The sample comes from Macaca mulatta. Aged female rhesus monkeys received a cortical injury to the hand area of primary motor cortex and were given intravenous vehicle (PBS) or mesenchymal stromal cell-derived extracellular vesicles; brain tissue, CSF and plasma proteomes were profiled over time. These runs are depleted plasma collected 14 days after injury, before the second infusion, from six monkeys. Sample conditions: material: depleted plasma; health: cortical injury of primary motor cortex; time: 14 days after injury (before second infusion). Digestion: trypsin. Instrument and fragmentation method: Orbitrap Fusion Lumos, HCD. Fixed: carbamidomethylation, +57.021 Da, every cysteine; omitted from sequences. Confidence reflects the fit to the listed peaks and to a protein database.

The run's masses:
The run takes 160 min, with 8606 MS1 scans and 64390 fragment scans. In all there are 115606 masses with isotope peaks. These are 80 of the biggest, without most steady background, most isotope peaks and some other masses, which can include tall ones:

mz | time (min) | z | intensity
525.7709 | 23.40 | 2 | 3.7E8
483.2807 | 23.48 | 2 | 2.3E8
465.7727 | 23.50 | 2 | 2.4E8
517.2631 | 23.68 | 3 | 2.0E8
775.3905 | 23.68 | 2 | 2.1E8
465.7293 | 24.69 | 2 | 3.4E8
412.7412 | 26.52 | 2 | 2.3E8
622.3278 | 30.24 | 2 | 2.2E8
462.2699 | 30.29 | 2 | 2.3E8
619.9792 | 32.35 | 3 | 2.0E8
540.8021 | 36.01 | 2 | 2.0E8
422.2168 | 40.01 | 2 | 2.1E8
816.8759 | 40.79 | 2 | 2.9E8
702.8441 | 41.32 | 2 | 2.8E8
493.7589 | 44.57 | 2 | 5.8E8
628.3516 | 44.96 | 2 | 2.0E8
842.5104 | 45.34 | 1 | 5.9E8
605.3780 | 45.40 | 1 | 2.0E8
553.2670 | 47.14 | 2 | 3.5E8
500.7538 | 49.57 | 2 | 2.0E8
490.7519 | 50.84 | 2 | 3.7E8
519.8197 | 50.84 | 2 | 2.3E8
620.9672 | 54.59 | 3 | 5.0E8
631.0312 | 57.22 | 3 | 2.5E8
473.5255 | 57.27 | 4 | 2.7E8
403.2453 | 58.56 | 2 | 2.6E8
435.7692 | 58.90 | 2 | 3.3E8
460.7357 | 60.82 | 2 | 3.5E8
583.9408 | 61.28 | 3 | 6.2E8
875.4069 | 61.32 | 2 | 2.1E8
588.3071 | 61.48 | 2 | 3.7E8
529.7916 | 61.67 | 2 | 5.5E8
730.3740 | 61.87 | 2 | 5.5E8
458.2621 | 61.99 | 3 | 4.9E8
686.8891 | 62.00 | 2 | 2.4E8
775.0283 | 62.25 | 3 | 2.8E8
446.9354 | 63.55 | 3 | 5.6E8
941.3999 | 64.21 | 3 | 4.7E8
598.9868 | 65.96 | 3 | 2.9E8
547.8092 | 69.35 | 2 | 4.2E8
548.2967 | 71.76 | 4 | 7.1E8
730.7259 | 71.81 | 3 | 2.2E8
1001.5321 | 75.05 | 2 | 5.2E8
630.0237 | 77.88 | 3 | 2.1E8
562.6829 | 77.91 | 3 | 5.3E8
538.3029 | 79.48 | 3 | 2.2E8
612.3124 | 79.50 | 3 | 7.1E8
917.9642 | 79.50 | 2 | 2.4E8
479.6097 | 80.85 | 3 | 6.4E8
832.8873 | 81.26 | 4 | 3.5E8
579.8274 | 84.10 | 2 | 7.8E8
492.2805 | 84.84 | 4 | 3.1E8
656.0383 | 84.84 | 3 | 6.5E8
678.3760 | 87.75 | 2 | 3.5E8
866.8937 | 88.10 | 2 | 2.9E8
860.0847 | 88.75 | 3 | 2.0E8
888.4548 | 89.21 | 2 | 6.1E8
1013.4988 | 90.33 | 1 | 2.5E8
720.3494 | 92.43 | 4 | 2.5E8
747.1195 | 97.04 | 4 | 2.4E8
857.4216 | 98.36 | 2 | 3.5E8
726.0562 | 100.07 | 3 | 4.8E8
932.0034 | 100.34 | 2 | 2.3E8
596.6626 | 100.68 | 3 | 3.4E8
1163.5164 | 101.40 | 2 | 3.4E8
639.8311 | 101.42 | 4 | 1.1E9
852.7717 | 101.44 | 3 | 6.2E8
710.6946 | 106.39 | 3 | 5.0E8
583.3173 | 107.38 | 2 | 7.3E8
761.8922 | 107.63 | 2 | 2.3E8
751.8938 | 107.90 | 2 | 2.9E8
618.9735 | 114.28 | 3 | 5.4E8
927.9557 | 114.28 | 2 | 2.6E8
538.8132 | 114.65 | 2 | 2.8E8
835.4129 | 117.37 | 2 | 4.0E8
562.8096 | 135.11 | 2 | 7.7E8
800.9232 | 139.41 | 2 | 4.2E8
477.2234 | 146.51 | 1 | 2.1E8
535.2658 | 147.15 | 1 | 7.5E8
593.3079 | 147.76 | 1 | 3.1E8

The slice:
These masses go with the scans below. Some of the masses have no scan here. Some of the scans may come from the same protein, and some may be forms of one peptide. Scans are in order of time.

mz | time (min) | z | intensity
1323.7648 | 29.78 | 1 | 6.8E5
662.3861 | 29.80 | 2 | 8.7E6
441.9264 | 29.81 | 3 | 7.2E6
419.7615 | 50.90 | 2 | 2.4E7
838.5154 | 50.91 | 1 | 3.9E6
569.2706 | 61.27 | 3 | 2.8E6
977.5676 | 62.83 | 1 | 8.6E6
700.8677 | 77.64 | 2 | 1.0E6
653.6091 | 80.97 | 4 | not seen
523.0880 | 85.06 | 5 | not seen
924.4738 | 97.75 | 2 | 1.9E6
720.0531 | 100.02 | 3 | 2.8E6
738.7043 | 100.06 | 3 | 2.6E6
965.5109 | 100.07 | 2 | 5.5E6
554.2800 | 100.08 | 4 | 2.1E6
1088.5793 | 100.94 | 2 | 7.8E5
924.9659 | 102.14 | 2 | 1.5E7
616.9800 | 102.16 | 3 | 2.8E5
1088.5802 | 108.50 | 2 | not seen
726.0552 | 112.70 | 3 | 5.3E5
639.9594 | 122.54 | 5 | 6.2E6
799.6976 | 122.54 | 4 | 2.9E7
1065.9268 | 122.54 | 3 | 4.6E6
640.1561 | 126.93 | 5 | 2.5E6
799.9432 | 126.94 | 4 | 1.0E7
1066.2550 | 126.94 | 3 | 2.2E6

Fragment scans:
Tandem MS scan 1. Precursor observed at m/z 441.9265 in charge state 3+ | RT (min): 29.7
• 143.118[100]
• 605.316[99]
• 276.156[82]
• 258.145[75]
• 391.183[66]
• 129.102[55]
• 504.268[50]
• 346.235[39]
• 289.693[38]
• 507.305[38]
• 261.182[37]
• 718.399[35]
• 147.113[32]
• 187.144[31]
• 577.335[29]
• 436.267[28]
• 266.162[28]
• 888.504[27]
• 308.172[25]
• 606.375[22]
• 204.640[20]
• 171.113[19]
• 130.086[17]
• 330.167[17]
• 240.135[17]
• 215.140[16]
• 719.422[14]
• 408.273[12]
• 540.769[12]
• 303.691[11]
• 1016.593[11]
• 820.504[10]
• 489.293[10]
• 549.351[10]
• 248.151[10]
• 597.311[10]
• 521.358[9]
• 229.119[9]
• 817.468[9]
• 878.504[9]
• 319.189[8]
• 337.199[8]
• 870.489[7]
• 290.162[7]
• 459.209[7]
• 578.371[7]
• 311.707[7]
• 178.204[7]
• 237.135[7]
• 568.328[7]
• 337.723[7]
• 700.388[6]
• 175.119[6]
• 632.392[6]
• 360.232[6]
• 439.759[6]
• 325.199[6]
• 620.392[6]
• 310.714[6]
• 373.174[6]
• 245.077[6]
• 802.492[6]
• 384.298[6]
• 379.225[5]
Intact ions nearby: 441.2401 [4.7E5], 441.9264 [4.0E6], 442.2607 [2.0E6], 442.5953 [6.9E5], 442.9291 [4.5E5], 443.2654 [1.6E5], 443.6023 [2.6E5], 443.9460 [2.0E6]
Peptide: AVHKAVLTIDEK [99%]
Peak identities: 143.118 -> a2+ | 605.316 -> y5+ | 276.156 -> y2+ | 258.145 -> y2-H2O+ | 391.183 -> y3+ | 129.102 -> y1-H2O+ | 504.268 -> y4+ | 507.305 -> b5+ | 718.399 -> y6+ | 147.113 -> y1+ | 187.144 -> internal LT-CO | 577.335 -> y10++ | 436.267 -> b4+ | 266.162 -> internal HK | 888.504 -> y8+ | 308.172 -> b3+ | 606.375 -> b6+ | 171.113 -> b2+ | 130.086 -> y1-NH3+ | 330.167 -> internal TID | 215.140 -> internal LT | 408.273 -> a4+ | 303.691 -> b6++ | 1016.593 -> y9+ | 820.504 -> b8+ | 489.293 -> b5-H2O+ | 229.119 -> internal ID | 817.468 -> y7+ | 337.199 -> internal HKA | 870.489 -> y8-H2O+ | 290.162 -> b3-H2O+ | 459.209 -> internal TIDE | 237.135 -> internal VH | 568.328 -> y10-H2O++ | 700.388 -> y6-H2O+ | 360.232 -> b7++ | 373.174 -> y3-H2O+ | 245.077 -> internal DE | 802.492 -> b8-H2O+

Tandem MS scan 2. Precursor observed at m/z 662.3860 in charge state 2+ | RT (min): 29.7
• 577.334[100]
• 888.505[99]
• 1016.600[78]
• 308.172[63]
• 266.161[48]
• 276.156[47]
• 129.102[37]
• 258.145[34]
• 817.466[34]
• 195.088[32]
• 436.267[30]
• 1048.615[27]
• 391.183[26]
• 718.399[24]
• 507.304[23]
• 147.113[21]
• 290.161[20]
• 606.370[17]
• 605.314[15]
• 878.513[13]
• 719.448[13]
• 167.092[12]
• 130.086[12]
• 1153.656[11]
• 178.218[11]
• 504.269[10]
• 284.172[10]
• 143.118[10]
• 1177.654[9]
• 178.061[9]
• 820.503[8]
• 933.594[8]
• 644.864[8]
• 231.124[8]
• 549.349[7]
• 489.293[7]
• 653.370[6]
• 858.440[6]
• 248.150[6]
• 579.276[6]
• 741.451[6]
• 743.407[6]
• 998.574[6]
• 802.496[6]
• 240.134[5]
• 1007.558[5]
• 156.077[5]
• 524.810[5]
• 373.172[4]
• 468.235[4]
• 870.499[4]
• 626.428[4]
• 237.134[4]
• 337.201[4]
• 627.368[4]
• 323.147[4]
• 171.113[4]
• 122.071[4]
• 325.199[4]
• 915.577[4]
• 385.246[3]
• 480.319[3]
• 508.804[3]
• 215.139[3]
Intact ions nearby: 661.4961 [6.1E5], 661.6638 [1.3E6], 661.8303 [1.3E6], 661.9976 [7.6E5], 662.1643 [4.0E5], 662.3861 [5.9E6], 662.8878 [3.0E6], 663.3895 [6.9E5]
The same neutral mass as scan 1, at another charge and at about the same time. The peaks in common include scan 1's y3+, y4+, y5+, y6+, y7+, y8+, y9+ and y10++.
Peptide: AVHKAVLTIDEK [99%]
Peak identities: 577.334 -> y10++ | 888.505 -> y8+ | 1016.600 -> y9+ | 308.172 -> b3+ | 266.161 -> internal HK | 276.156 -> y2+ | 129.102 -> y1-H2O+ | 258.145 -> y2-H2O+ | 817.466 -> y7+ | 436.267 -> b4+ | 1048.615 -> b10+ | 391.183 -> y3+ | 718.399 -> y6+ | 507.304 -> b5+ | 147.113 -> y1+ | 290.161 -> b3-H2O+ | 606.370 -> b6+ | 605.314 -> y5+ | 130.086 -> y1-NH3+ | 1153.656 -> y10+ | 504.269 -> y4+ | 143.118 -> a2+ | 1177.654 -> b11+ | 820.503 -> b8+ | 933.594 -> b9+ | 489.293 -> b5-H2O+ | 802.496 -> b8-H2O+ | 524.810 -> b10++ | 373.172 -> y3-H2O+ | 870.499 -> y8-H2O+ | 237.134 -> internal VH | 337.201 -> internal HKA | 171.113 -> b2+ | 915.577 -> b9-H2O+ | 385.246 -> internal AVLT | 508.804 -> y9++ | 215.139 -> internal LT

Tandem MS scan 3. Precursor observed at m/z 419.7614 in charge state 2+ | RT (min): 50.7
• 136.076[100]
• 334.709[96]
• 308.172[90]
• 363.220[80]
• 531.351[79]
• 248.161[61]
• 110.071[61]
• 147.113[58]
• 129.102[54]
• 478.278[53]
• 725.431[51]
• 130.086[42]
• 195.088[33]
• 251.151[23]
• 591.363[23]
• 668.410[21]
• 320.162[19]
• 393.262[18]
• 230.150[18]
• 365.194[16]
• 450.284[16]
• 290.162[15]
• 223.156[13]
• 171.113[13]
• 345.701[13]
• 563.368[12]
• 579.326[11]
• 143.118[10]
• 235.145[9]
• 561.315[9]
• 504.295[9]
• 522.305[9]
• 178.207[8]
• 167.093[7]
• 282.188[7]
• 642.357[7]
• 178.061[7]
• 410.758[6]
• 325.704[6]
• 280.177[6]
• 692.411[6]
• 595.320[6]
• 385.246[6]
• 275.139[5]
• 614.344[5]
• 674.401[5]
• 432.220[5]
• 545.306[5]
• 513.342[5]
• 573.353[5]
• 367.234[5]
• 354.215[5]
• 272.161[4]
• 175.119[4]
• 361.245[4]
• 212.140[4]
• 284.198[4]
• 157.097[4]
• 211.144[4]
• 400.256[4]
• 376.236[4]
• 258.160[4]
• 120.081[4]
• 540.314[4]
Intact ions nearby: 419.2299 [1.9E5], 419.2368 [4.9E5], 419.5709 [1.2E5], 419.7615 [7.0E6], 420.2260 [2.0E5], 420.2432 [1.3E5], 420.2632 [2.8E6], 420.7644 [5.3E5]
Peptide: LGHLGITK [99%]
Peak identities: 334.709 -> y6++ | 308.172 -> b3+ | 363.220 -> y7++ | 531.351 -> y5+ | 248.161 -> y2+ | 110.071 -> H immonium | 147.113 -> y1+ | 129.102 -> y1-H2O+ | 478.278 -> b5+ | 725.431 -> y7+ | 130.086 -> y1-NH3+ | 195.088 -> internal GH | 251.151 -> internal HL | 591.363 -> b6+ | 668.410 -> y6+ | 230.150 -> y2-H2O+ | 365.194 -> internal GHLG | 450.284 -> a5+ | 290.162 -> b3-H2O+ | 223.156 -> internal HL-CO | 171.113 -> b2+ | 563.368 -> a6+ | 143.118 -> a2+ | 167.093 -> internal GH-CO | 410.758 -> p-H2O++ | 325.704 -> y6-H2O++ | 280.177 -> a3+ | 692.411 -> b7+ | 385.246 -> internal LGIT | 674.401 -> b7-H2O+ | 513.342 -> y5-H2O+ | 573.353 -> b6-H2O+ | 354.215 -> y7-H2O++ | 272.161 -> internal GIT | 361.245 -> y3+ | 284.198 -> internal LGI | 400.256 -> y4-H2O+

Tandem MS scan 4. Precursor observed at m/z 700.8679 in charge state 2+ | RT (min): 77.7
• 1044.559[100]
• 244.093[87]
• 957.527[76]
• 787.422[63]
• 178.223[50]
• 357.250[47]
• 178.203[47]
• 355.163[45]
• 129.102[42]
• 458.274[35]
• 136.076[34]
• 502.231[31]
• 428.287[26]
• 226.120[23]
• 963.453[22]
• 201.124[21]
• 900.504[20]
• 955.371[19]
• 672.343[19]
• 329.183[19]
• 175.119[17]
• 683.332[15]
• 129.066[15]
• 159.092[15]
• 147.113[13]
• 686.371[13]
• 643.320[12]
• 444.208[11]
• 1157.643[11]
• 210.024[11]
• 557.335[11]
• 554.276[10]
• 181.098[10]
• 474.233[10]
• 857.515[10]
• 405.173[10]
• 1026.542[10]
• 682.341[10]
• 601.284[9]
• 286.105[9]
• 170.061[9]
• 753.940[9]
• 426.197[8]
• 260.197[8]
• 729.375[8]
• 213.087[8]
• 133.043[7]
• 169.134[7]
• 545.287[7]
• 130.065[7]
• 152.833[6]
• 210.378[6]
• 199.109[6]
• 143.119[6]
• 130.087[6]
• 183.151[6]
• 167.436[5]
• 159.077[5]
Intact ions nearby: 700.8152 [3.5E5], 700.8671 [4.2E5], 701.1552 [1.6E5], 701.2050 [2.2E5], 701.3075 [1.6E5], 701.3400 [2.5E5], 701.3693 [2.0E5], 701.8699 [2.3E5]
Peptide: GADLSGITEEAPLK [99%]
Peak identities: 1044.559 -> y10+ | 244.093 -> b3+ | 957.527 -> y9+ | 787.422 -> y7+ | 357.250 -> y3+ | 129.102 -> y1-H2O+ | 428.287 -> y4+ | 201.124 -> internal LS | 900.504 -> y8+ | 129.066 -> b2+ | 147.113 -> y1+ | 686.371 -> y6+ | 444.208 -> b5+ | 1157.643 -> y11+ | 557.335 -> y5+ | 1026.542 -> y10-H2O+ | 426.197 -> b5-H2O+ | 260.197 -> y2+ | 130.087 -> y1-NH3+

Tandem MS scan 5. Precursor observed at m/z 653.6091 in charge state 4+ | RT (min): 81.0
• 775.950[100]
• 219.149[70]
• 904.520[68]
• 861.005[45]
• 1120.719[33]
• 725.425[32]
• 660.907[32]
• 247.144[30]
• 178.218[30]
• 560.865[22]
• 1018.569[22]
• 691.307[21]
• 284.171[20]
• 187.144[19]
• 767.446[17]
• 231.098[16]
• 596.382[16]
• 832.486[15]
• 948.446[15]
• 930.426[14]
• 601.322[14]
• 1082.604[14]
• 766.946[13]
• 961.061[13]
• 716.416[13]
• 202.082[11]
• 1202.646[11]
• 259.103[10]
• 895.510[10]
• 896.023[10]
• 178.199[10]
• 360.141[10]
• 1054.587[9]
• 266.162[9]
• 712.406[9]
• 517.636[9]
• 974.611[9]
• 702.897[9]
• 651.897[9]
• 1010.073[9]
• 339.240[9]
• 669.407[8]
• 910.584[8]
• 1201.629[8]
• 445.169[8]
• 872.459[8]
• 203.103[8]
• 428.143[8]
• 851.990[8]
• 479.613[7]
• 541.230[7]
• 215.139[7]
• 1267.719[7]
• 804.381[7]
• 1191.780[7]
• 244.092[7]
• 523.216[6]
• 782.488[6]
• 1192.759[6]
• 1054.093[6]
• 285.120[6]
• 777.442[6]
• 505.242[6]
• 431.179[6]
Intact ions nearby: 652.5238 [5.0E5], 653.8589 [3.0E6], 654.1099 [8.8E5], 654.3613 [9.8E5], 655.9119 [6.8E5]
Peptide: VFSNGADLSGITEEAPLKLSKAVHK [99%]
Peak identities: 775.950 -> y14++ | 219.149 -> a2+ | 904.520 -> y17++ | 861.005 -> y16++ | 1120.719 -> y10+ | 725.425 -> y13++ | 660.907 -> y12++ | 247.144 -> b2+ | 560.865 -> y10++ | 1018.569 -> y19++ | 691.307 -> b7+ | 284.171 -> y2+ | 187.144 -> internal IT-CO | 767.446 -> y14-H2O++ iso1 | 231.098 -> internal TE | 596.382 -> y11++ | 832.486 -> y15++ | 948.446 -> b10+ | 930.426 -> b10-H2O+ | 1082.604 -> y21++ | 766.946 -> y14-H2O++ | 961.061 -> y18++ | 716.416 -> y13-H2O++ | 202.082 -> internal SN | 259.103 -> internal SNG | 895.510 -> y17-H2O++ | 360.141 -> internal TEE | 1054.587 -> y20++ iso1 | 266.162 -> y2-H2O+ | 517.636 -> y14+++ | 651.897 -> y12-H2O++ | 339.240 -> internal PLK | 669.407 -> y6+ | 910.584 -> y8+ | 203.103 -> internal TE-CO | 851.990 -> y16-H2O++ | 215.139 -> internal IT | 804.381 -> b8+ | 244.092 -> internal GAD | 782.488 -> y7+ | 1054.093 -> y20++ | 505.242 -> b5+ | 431.179 -> internal TEEA

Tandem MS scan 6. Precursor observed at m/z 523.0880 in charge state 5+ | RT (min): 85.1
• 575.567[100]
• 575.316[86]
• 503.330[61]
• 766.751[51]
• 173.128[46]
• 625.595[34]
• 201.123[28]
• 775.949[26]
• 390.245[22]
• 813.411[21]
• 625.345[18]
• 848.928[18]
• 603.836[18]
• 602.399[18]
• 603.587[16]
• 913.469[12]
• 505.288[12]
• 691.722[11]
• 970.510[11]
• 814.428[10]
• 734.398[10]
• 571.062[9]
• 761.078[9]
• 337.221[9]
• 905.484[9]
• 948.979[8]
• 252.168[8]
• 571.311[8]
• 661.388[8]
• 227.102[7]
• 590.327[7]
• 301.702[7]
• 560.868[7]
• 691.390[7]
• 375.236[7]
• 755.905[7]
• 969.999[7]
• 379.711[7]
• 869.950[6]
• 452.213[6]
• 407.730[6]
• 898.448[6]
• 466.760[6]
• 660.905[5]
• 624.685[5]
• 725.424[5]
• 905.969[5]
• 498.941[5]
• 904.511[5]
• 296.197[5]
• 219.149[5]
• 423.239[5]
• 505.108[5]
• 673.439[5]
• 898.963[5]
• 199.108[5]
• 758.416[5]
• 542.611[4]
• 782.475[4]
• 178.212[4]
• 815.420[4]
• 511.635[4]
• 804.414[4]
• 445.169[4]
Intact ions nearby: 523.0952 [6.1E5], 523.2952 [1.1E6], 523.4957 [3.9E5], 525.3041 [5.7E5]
The same neutral mass as scan 5, in a different charge state, but 4 min later. Shared peaks include that scan's y7+, y10++, y12++, y13++, y14++ and y17++.
Peptide: VFSNGADLSGITEEAPLKLSKAVHK [90%]
Peak identities: 503.330 -> y9-H2O++ | 775.949 -> y14++ | 560.868 -> y10++ | 660.905 -> y12++ | 725.424 -> y13++ | 904.511 -> y17++ | 219.149 -> a2+ | 782.475 -> y7+

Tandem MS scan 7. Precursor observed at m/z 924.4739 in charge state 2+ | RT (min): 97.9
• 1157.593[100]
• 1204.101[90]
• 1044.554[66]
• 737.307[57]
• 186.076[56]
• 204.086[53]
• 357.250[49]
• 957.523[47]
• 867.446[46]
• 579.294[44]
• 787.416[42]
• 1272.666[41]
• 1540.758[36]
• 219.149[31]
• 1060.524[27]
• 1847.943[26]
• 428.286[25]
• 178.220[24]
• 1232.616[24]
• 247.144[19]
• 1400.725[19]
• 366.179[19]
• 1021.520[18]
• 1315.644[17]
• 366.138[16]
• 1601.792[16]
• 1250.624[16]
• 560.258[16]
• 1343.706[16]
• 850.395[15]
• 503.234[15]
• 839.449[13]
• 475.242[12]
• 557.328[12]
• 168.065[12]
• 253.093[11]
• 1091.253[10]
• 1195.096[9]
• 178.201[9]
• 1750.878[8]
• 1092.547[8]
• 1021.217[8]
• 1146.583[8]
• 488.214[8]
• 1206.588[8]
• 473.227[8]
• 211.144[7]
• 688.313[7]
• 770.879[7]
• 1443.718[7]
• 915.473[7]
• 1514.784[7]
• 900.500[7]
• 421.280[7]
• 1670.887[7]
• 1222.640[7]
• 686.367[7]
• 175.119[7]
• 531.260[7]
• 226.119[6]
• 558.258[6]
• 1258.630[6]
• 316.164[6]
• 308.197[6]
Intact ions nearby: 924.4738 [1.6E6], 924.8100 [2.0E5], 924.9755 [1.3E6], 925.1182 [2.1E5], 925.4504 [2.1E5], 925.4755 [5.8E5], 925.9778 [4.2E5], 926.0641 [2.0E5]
Relative to scan 4, the neutral mass is about 447.21 Da heavier. The peaks in common include scan 4's y3+, y4+, y5+, y6+, y7+, y8+, y9+ and y10+.
Peptide: VFSNGADLSGITEEAPLK [99%]
Peak identities: 1044.554 -> y10+ | 357.250 -> y3+ | 957.523 -> y9+ | 787.416 -> y7+ | 1272.666 -> y12+ | 219.149 -> a2+ | 1847.943 -> p+ | 428.286 -> y4+ | 247.144 -> b2+ | 1400.725 -> y14+ | 1601.792 -> y16+ | 1343.706 -> y13+ | 557.328 -> y5+ | 488.214 -> b5-NH3+ | 915.473 -> p-H2O++ | 900.500 -> y8+ | 686.367 -> y6+ | 316.164 -> b3-H2O+

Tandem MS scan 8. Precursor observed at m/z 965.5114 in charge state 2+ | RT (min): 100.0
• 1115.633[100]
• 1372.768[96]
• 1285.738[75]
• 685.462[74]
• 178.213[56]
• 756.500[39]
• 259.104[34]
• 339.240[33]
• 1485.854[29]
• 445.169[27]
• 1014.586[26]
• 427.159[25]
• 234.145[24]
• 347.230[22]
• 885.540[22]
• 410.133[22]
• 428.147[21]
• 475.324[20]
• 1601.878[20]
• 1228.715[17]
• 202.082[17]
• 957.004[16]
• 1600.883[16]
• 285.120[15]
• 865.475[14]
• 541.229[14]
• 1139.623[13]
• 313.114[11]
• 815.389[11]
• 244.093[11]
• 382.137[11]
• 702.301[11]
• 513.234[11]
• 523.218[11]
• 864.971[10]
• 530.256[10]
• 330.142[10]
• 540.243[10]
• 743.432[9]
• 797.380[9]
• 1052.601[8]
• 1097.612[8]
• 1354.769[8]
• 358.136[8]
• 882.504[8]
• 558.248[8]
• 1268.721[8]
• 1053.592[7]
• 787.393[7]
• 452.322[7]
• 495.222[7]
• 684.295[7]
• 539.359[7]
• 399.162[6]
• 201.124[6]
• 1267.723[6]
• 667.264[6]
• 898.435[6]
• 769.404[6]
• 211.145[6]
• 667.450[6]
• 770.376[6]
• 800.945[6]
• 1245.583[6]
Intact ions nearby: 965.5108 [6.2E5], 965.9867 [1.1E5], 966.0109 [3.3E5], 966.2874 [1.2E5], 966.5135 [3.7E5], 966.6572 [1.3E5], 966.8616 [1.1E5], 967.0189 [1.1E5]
Peptide: SNGADLSGITEEAPLKLSK [99%]
Peak identities: 1115.633 -> y10+ | 1372.768 -> y13+ | 1285.738 -> y12+ | 685.462 -> y6+ | 756.500 -> y7+ | 259.104 -> b3+ | 339.240 -> internal PLK | 1485.854 -> y14+ | 445.169 -> b5+ | 1014.586 -> y9+ | 427.159 -> b5-H2O+ | 234.145 -> y2+ | 347.230 -> y3+ | 885.540 -> y8+ | 428.147 -> b5-NH3+ | 475.324 -> y4+ | 1601.878 -> y15+ iso1 | 1228.715 -> y11+ | 202.082 -> b2+ | 957.004 -> p-NH3++ | 1600.883 -> y15+ | 865.475 -> y17++ iso1 | 541.229 -> b6-NH3+ | 313.114 -> b4-NH3+ | 815.389 -> b9+ | 244.093 -> internal GAD | 702.301 -> b8+ | 864.971 -> y17++ | 530.256 -> a6+ | 330.142 -> b4+ | 540.243 -> b6-H2O+ | 743.432 -> y14++ | 797.380 -> b9-H2O+ | 1097.612 -> y10-H2O+ | 1354.769 -> y13-H2O+ | 358.136 -> internal NGAD | 558.248 -> b6+ | 1268.721 -> y12-NH3+ | 787.393 -> a9+ | 452.322 -> internal PLKL | 684.295 -> b8-H2O+ | 539.359 -> internal PLKLS | 201.124 -> internal LS | 1267.723 -> y12-H2O+ | 898.435 -> b10-H2O+ | 211.145 -> internal PL | 667.450 -> y6-H2O+ | 800.945 -> y15++

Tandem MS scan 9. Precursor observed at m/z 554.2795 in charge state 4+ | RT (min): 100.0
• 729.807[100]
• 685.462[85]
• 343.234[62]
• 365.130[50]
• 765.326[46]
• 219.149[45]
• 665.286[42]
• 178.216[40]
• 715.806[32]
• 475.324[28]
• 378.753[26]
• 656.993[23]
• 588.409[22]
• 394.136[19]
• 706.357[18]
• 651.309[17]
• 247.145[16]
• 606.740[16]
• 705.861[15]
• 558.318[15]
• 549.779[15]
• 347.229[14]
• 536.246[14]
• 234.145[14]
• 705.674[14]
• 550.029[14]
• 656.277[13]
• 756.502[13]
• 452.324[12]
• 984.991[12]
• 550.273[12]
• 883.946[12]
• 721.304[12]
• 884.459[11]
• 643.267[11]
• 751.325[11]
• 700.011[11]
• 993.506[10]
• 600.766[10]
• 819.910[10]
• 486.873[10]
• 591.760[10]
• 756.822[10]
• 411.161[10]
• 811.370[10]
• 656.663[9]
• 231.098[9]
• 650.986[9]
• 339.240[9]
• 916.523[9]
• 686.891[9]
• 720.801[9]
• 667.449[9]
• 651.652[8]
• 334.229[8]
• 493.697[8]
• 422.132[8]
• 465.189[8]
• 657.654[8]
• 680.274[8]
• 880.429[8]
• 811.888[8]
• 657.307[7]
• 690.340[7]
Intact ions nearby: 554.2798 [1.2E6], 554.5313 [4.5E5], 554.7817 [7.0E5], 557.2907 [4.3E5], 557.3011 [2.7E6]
Against scan 8, this peptide measures about 284.08 Da heavier. The two peak together, so the shorter may have broken off the longer in the ion source. Recurring here: that scan's y2+, y3+, y4+, y6+ and y7+.
Peptide: VFSNGADLSGITEEAPLKLSK, carrying a calcium ion in place of two protons (+37.947 Da) at an undetermined site [90%]
Peak identities: 685.462 -> y6+ | 343.234 -> y6++ | 219.149 -> a2+ | 475.324 -> y4+ | 378.753 -> y7++ | 588.409 -> y5+ | 247.145 -> b2+ | 558.318 -> y10++ | 549.779 -> p-H2O++++ | 347.229 -> y3+ | 234.145 -> y2+ | 705.674 -> y20+++ | 550.029 -> p-NH3++++ | 756.502 -> y7+ | 452.324 -> internal PLKL | 883.946 -> y17++ | 819.910 -> y15++ | 656.663 -> y19+++ | 339.240 -> internal PLK | 686.891 -> y13++ | 667.449 -> y6-H2O+ | 334.229 -> y6-H2O++

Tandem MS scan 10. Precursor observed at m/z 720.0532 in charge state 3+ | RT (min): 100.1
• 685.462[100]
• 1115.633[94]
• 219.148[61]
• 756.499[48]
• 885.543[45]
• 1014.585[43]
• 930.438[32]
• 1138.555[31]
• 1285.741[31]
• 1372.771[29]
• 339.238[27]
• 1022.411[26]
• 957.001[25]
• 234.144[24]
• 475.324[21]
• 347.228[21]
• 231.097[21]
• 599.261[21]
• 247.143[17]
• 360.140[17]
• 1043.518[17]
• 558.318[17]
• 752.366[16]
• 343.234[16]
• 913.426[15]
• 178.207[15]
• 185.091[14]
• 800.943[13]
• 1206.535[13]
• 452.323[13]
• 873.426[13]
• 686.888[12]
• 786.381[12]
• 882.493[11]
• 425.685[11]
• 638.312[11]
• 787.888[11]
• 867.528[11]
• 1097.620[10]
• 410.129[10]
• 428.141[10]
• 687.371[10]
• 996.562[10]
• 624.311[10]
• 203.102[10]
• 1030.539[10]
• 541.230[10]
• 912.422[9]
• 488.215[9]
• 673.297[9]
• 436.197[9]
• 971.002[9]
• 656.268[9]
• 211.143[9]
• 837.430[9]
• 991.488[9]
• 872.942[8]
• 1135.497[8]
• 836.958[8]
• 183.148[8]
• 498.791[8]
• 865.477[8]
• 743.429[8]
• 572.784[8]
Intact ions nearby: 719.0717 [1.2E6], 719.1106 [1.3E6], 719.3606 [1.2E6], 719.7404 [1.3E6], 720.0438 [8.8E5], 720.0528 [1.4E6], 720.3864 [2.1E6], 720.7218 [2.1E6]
Compared with scan 9, this peptide measures about 55.95 Da lighter. The peaks in common include scan 9's y2+, y3+, y4+, y6+, y6++, y7+, y10++ and y13++.
Peptide: VFS(-18.01)NGADLSGITEEAPLKLSK [55%]; else VFSNGAD(-18.01)LSGITEEAPLKLSK [25%]
The site of the modification is ambiguous.
Peak identities for the leading candidate: 685.462 -> y6+ | 1115.633 -> y10+ | 219.148 -> a2+ | 756.499 -> y7+ | 885.543 -> y8+ | 1014.585 -> y9+ | 930.438 -> b10+ | 1285.741 -> y12+ | 1372.771 -> y13+ | 339.238 -> internal PLK | 234.144 -> y2+ | 475.324 -> y4+ | 347.228 -> y3+ | 231.097 -> internal TE | 247.143 -> b2+ | 360.140 -> internal TEE | 1043.518 -> b11+ | 558.318 -> y10++ | 343.234 -> y6++ | 800.943 -> y15++ | 452.323 -> internal PLKL | 686.888 -> y13++ | 786.381 -> b8+ | 867.528 -> y8-H2O+ | 1097.620 -> y10-H2O+ | 996.562 -> y9-H2O+ | 203.102 -> internal TE-CO | 912.422 -> b10-H2O+ | 673.297 -> b7+ | 656.268 -> b7-NH3+ | 211.143 -> internal PL | 183.148 -> internal PL-CO | 498.791 -> y9-H2O++ | 743.429 -> y14++

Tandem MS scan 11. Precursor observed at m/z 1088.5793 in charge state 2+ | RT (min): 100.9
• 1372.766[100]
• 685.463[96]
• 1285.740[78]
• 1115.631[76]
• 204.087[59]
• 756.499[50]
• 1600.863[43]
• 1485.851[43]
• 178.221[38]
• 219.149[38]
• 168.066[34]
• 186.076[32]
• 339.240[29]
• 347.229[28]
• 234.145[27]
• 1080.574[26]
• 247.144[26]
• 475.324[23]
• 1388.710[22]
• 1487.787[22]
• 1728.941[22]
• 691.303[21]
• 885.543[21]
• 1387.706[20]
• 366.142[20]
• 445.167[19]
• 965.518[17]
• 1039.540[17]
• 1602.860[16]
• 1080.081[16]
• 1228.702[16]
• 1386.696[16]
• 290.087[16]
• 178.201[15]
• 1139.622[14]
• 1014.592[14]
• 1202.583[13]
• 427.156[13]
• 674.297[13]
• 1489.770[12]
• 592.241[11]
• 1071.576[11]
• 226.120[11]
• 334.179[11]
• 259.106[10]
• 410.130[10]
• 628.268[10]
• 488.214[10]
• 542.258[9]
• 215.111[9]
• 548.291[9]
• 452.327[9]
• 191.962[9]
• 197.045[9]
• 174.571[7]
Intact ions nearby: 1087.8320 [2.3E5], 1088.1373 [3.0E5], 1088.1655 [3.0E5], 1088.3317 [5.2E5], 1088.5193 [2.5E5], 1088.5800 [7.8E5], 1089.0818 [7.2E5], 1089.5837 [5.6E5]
Against scan 9, this peptide measures about 37.94 Da lighter. Shared peaks include scan 9's b2+, y2+, y3+, y4+, y6+ and y7+.
Peptide: VFSNGADLSGITEEAPLKLSK [99%]
Peak identities: 1372.766 -> y13+ | 685.463 -> y6+ | 1285.740 -> y12+ | 1115.631 -> y10+ | 756.499 -> y7+ | 1600.863 -> y15+ | 1485.851 -> y14+ | 219.149 -> a2+ | 339.240 -> internal PLK | 347.229 -> y3+ | 234.145 -> y2+ | 247.144 -> b2+ | 475.324 -> y4+ | 1728.941 -> y17+ | 691.303 -> b7+ | 885.543 -> y8+ | 965.518 -> y19++ | 1228.702 -> y11+ | 1014.592 -> y9+ | 334.179 -> b3+ | 259.106 -> internal SNG | 488.214 -> b5-NH3+ | 452.327 -> internal PLKL

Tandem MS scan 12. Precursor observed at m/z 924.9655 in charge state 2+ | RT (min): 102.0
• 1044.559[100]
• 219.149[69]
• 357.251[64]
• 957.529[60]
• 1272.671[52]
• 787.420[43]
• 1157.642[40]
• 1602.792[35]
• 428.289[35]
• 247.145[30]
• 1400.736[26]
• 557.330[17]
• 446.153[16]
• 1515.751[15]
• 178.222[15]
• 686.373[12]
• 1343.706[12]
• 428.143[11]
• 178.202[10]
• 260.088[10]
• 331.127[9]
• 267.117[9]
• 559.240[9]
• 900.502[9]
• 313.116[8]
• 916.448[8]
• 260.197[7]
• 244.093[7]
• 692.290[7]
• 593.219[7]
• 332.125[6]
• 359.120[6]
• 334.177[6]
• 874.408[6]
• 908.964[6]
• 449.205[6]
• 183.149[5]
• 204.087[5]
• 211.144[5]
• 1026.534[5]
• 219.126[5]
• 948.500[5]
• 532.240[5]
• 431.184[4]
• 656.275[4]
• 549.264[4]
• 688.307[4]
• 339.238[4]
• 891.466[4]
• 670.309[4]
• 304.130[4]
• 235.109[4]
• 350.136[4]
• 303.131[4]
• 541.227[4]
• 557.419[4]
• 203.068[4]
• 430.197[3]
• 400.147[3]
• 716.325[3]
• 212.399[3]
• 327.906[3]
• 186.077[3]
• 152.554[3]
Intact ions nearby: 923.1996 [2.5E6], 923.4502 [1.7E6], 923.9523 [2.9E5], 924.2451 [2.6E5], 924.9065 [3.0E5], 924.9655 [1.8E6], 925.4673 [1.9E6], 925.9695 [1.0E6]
Against scan 7, the neutral mass is about 0.98 Da heavier. The peaks in common include that scan's y6+, y7+, y8+, y9+, y10+, y12+, y13+ and y14+. Moved by the same mass: scan 7's y16+ to 1602.792.
Peptide: VFSN(+0.98)GADLSGITEEAPLK [99%]
Peak identities: 1044.559 -> y10+ | 219.149 -> a2+ | 357.251 -> y3+ | 957.529 -> y9+ | 1272.671 -> y12+ | 787.420 -> y7+ | 1157.642 -> y11+ | 1602.792 -> y16+ | 428.289 -> y4+ | 247.145 -> b2+ | 1400.736 -> y14+ | 557.330 -> y5+ | 1515.751 -> y15+ | 686.373 -> y6+ | 1343.706 -> y13+ | 260.088 -> internal SN(+0.98)G | 331.127 -> internal SN(+0.98)GA | 900.502 -> y8+ | 916.448 -> p-NH3++ | 260.197 -> y2+ | 244.093 -> internal N(+0.98)GA | 692.290 -> b7+ | 332.125 -> internal FSN(+0.98)-H2O | 359.120 -> internal N(+0.98)GAD | 334.177 -> b3+ | 449.205 -> b4+ | 183.149 -> internal PL-CO | 211.144 -> internal PL | 339.238 -> y3-H2O+ | 235.109 -> internal FS | 350.136 -> internal FSN(+0.98) | 203.068 -> internal SN(+0.98)

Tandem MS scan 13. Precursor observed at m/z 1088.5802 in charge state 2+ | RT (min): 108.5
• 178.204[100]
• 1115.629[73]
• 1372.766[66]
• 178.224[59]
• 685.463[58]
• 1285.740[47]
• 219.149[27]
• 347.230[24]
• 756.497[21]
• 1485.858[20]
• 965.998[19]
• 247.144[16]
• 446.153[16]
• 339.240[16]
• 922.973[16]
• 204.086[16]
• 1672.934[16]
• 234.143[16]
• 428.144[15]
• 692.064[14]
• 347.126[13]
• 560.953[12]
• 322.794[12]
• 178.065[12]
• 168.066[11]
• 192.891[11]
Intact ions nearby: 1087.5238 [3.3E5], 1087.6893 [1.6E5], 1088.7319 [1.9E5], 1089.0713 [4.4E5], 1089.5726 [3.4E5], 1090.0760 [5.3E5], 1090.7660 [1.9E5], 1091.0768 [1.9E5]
The same precursor as scan 11, but 8 min later. Recurring here: scan 11's y2+, y3+, y6+, y7+, y10+, y12+, y13+ and y14+.
Peptide: VFSNGADLSGITEEAPLKLSK [90%]
Peak identities: 1115.629 -> y10+ | 1372.766 -> y13+ | 685.463 -> y6+ | 1285.740 -> y12+ | 219.149 -> a2+ | 347.230 -> y3+ | 756.497 -> y7+ | 1485.858 -> y14+ | 247.144 -> b2+ | 339.240 -> internal PLK | 234.143 -> y2+

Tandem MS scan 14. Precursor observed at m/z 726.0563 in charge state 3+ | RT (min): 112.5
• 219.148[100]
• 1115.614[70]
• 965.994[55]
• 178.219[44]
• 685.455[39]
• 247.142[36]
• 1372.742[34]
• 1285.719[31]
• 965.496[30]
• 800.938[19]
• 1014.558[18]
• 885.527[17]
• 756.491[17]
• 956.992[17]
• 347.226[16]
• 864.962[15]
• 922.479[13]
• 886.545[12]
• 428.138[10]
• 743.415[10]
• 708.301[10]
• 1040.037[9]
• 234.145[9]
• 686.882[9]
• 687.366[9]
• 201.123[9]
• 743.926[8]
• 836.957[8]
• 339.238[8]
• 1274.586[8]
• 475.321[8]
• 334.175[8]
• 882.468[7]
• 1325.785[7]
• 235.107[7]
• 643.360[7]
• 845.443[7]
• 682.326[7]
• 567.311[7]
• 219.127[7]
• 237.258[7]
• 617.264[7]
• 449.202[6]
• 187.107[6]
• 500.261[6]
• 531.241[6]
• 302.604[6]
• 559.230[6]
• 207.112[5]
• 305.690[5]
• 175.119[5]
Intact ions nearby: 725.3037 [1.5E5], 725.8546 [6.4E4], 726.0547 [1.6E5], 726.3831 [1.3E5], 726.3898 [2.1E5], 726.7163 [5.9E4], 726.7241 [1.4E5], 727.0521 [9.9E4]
Same neutral mass as scan 13, at another charge, but 4 min later. The peaks in common include scan 13's b2+, y2+, y3+, y6+, y7+, y10+, y12+ and y13+.
Peptide: VFSNGADLSGITEEAPLKLSK [99%]
Peak identities: 219.148 -> a2+ | 1115.614 -> y10+ | 965.994 -> y19++ iso1 | 685.455 -> y6+ | 247.142 -> b2+ | 1372.742 -> y13+ | 1285.719 -> y12+ | 965.496 -> y19++ | 800.938 -> y15++ | 1014.558 -> y9+ | 885.527 -> y8+ | 756.491 -> y7+ | 956.992 -> y19-NH3++ | 347.226 -> y3+ | 864.962 -> y17++ | 743.415 -> y14++ | 234.145 -> y2+ | 686.882 -> y13++ | 201.123 -> internal LS | 339.238 -> internal PLK | 1274.586 -> b13-NH3+ | 475.321 -> y4+ | 334.175 -> b3+ | 235.107 -> internal FS | 643.360 -> y12++ | 207.112 -> internal FS-CO

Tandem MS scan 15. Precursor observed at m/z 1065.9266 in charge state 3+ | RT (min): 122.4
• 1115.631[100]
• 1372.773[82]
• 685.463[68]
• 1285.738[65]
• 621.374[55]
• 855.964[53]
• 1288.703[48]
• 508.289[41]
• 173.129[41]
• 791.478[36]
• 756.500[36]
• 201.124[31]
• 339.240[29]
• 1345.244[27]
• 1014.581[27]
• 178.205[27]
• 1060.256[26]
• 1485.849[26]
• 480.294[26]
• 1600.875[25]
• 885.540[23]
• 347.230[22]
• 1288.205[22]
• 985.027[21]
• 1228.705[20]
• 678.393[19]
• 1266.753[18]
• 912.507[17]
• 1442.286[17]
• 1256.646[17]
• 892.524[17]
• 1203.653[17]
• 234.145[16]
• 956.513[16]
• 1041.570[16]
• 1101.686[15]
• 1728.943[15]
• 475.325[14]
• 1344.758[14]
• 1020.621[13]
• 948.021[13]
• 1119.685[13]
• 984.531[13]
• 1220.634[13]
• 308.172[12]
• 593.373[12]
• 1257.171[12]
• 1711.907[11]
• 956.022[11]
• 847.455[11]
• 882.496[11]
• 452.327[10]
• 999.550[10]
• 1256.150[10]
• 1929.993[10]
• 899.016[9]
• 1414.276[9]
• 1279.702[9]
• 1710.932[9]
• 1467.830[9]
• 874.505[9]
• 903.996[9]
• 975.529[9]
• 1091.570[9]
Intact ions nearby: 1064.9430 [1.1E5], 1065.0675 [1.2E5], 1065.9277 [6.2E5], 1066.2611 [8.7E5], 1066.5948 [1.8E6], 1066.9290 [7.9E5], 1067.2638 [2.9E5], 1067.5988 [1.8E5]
Relative to scan 14, the neutral mass is about 1019.61 Da heavier. Recurring here: that scan's y3+, y4+, y6+, y7+, y8+, y9+, y10+ and y12+. Moved by the same mass: scan 14's b2+ to 1266.753 (b12+ here).
Peptide: TVLGHLGITKVFSNGADLSGITEEAPLKLSK [99%]
Peak identities: 1115.631 -> y10+ | 1372.773 -> y13+ | 685.463 -> y6+ | 1285.738 -> y12+ | 621.374 -> b6+ | 855.964 -> b17++ | 1288.703 -> y25++ iso1 | 508.289 -> b5+ | 173.129 -> a2+ | 791.478 -> b8+ | 756.500 -> y7+ | 201.124 -> b2+ | 339.240 -> internal PLK | 1014.581 -> y9+ | 1060.256 -> p-NH3+++ | 1485.849 -> y14+ | 480.294 -> a5+ | 1600.875 -> y15+ | 885.540 -> y8+ | 347.230 -> y3+ | 1288.205 -> y25++ | 985.027 -> b20++ iso1 | 1228.705 -> y11+ | 678.393 -> b7+ | 1266.753 -> b12+ | 912.507 -> b18++ | 1256.646 -> b25++ iso1 | 892.524 -> b9+ | 234.145 -> y2+ | 956.513 -> y19-H2O++ | 1101.686 -> b11-H2O+ | 1728.943 -> y17+ | 475.325 -> y4+ | 1344.758 -> y26++ | 1020.621 -> b10+ | 1119.685 -> b11+ | 984.531 -> b20++ | 1220.634 -> b24++ | 308.172 -> internal LGH | 1711.907 -> y17-NH3+ | 956.022 -> b19++ | 847.455 -> b17-NH3++ | 452.327 -> internal PLKL | 1256.150 -> b25++ | 1929.993 -> y19+ | 1279.702 -> y25-NH3++ | 1710.932 -> b17+ | 1467.830 -> b14+ | 874.505 -> b9-H2O+ | 903.996 -> b18-NH3++ | 975.529 -> b20-H2O++

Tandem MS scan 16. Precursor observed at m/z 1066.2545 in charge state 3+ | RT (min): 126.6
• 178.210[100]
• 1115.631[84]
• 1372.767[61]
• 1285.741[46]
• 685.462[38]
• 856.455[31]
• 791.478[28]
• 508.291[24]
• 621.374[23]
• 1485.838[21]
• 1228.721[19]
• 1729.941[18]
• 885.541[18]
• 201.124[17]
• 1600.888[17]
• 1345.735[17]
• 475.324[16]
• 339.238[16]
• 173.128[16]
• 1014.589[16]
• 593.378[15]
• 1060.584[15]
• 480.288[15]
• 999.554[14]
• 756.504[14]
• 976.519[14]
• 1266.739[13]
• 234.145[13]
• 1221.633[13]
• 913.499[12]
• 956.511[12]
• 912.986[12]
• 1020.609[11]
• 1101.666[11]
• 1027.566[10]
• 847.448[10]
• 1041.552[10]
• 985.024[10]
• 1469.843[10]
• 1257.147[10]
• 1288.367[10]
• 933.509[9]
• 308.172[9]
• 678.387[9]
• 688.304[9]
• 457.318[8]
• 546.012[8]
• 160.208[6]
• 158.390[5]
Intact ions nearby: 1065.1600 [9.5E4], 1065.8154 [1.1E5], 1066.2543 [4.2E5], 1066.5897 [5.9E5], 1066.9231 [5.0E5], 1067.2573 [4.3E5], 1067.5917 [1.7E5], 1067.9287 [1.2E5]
Against scan 15, this peptide measures about 0.98 Da heavier. Shared peaks include scan 15's y8+, y9+, y10+, y11+, y12+, y13+, y14+ and y15+. Shifted by that mass, divided by the ion's charge: that scan's b17++ to 856.455, b18++ to 912.986, b19++ to 956.511, b20++ to 985.024.
Peptide: TVLGHLGITKVFSN(+0.98)GADLSGITEEAPLKLSK [90%]
Peak identities: 1115.631 -> y10+ | 1372.767 -> y13+ | 1285.741 -> y12+ | 685.462 -> y6+ | 856.455 -> b17++ | 791.478 -> b8+ | 508.291 -> b5+ | 621.374 -> b6+ | 1485.838 -> y14+ | 1228.721 -> y11+ | 885.541 -> y8+ | 201.124 -> b2+ | 1600.888 -> y15+ | 475.324 -> y4+ | 339.238 -> internal PLK | 173.128 -> a2+ | 1014.589 -> y9+ | 593.378 -> a6+ | 1060.584 -> p-NH3+++ | 999.554 -> y29+++ | 756.504 -> y7+ | 976.519 -> b20-NH3++ | 1266.739 -> b12+ | 234.145 -> y2+ | 913.499 -> y18-H2O++ | 956.511 -> b19++ | 912.986 -> b18++ | 1020.609 -> b10+ | 1101.666 -> b11-H2O+ | 847.448 -> b17-H2O++ | 1041.552 -> b21++ | 985.024 -> b20++ | 308.172 -> internal LGH | 678.387 -> b7+ | 457.318 -> y4-H2O+

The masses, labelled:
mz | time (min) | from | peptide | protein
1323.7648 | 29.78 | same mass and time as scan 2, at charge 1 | AVHKAVLTIDEK | SERPINA1
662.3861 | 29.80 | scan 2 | AVHKAVLTIDEK | SERPINA1
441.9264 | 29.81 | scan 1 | AVHKAVLTIDEK | SERPINA1
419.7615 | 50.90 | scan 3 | LGHLGITK | SERPINA1
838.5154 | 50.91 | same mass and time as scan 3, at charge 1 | LGHLGITK | SERPINA1
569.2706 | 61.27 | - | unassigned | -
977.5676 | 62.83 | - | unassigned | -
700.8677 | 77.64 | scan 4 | GADLSGITEEAPLK | SERPINA1
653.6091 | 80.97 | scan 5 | VFSNGADLSGITEEAPLKLSKAVHK | SERPINA1
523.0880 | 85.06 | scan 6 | VFSNGADLSGITEEAPLKLSKAVHK | SERPINA1
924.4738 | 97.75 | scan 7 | VFSNGADLSGITEEAPLK | SERPINA1
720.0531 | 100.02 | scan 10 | VFS(-18.01)NGADLSGITEEAPLKLSK (uncertain) | SERPINA1, if the peptide is right
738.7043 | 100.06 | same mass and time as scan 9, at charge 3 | VFSNGADLSGITEEAPLKLSK plus a calcium ion in place of two protons (+37.947 Da), site not determined | SERPINA1
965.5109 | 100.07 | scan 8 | SNGADLSGITEEAPLKLSK | SERPINA1
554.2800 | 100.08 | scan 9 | VFSNGADLSGITEEAPLKLSK and a calcium ion in place of two protons (+37.947 Da), position not fixed by the fragments | SERPINA1
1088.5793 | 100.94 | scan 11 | VFSNGADLSGITEEAPLKLSK | SERPINA1
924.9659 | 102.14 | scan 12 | VFSN(+0.98)GADLSGITEEAPLK | SERPINA1
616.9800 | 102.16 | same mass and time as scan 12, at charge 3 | VFSN(+0.98)GADLSGITEEAPLK | SERPINA1
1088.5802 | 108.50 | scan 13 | VFSNGADLSGITEEAPLKLSK | SERPINA1
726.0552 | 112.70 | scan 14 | VFSNGADLSGITEEAPLKLSK | SERPINA1
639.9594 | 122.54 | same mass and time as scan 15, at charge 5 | TVLGHLGITKVFSNGADLSGITEEAPLKLSK | SERPINA1
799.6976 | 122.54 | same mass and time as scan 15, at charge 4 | TVLGHLGITKVFSNGADLSGITEEAPLKLSK | SERPINA1
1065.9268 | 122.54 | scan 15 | TVLGHLGITKVFSNGADLSGITEEAPLKLSK | SERPINA1
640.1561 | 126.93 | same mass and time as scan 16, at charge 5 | TVLGHLGITKVFSN(+0.98)GADLSGITEEAPLKLSK | SERPINA1
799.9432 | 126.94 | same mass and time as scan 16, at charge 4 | TVLGHLGITKVFSN(+0.98)GADLSGITEEAPLKLSK | SERPINA1
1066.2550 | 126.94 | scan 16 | TVLGHLGITKVFSN(+0.98)GADLSGITEEAPLKLSK | SERPINA1

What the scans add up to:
- Scans 1, 2, 3, 4, 5, 6, 7, 8, 9, 11, 12, 13, 14, 15 and 16: 8 peptides of Alpha-1-antitrypsin (SERPINA1, F6U0C8). These scans cover residues 365-407 of its 458 residues. Scan 10 may belong here too.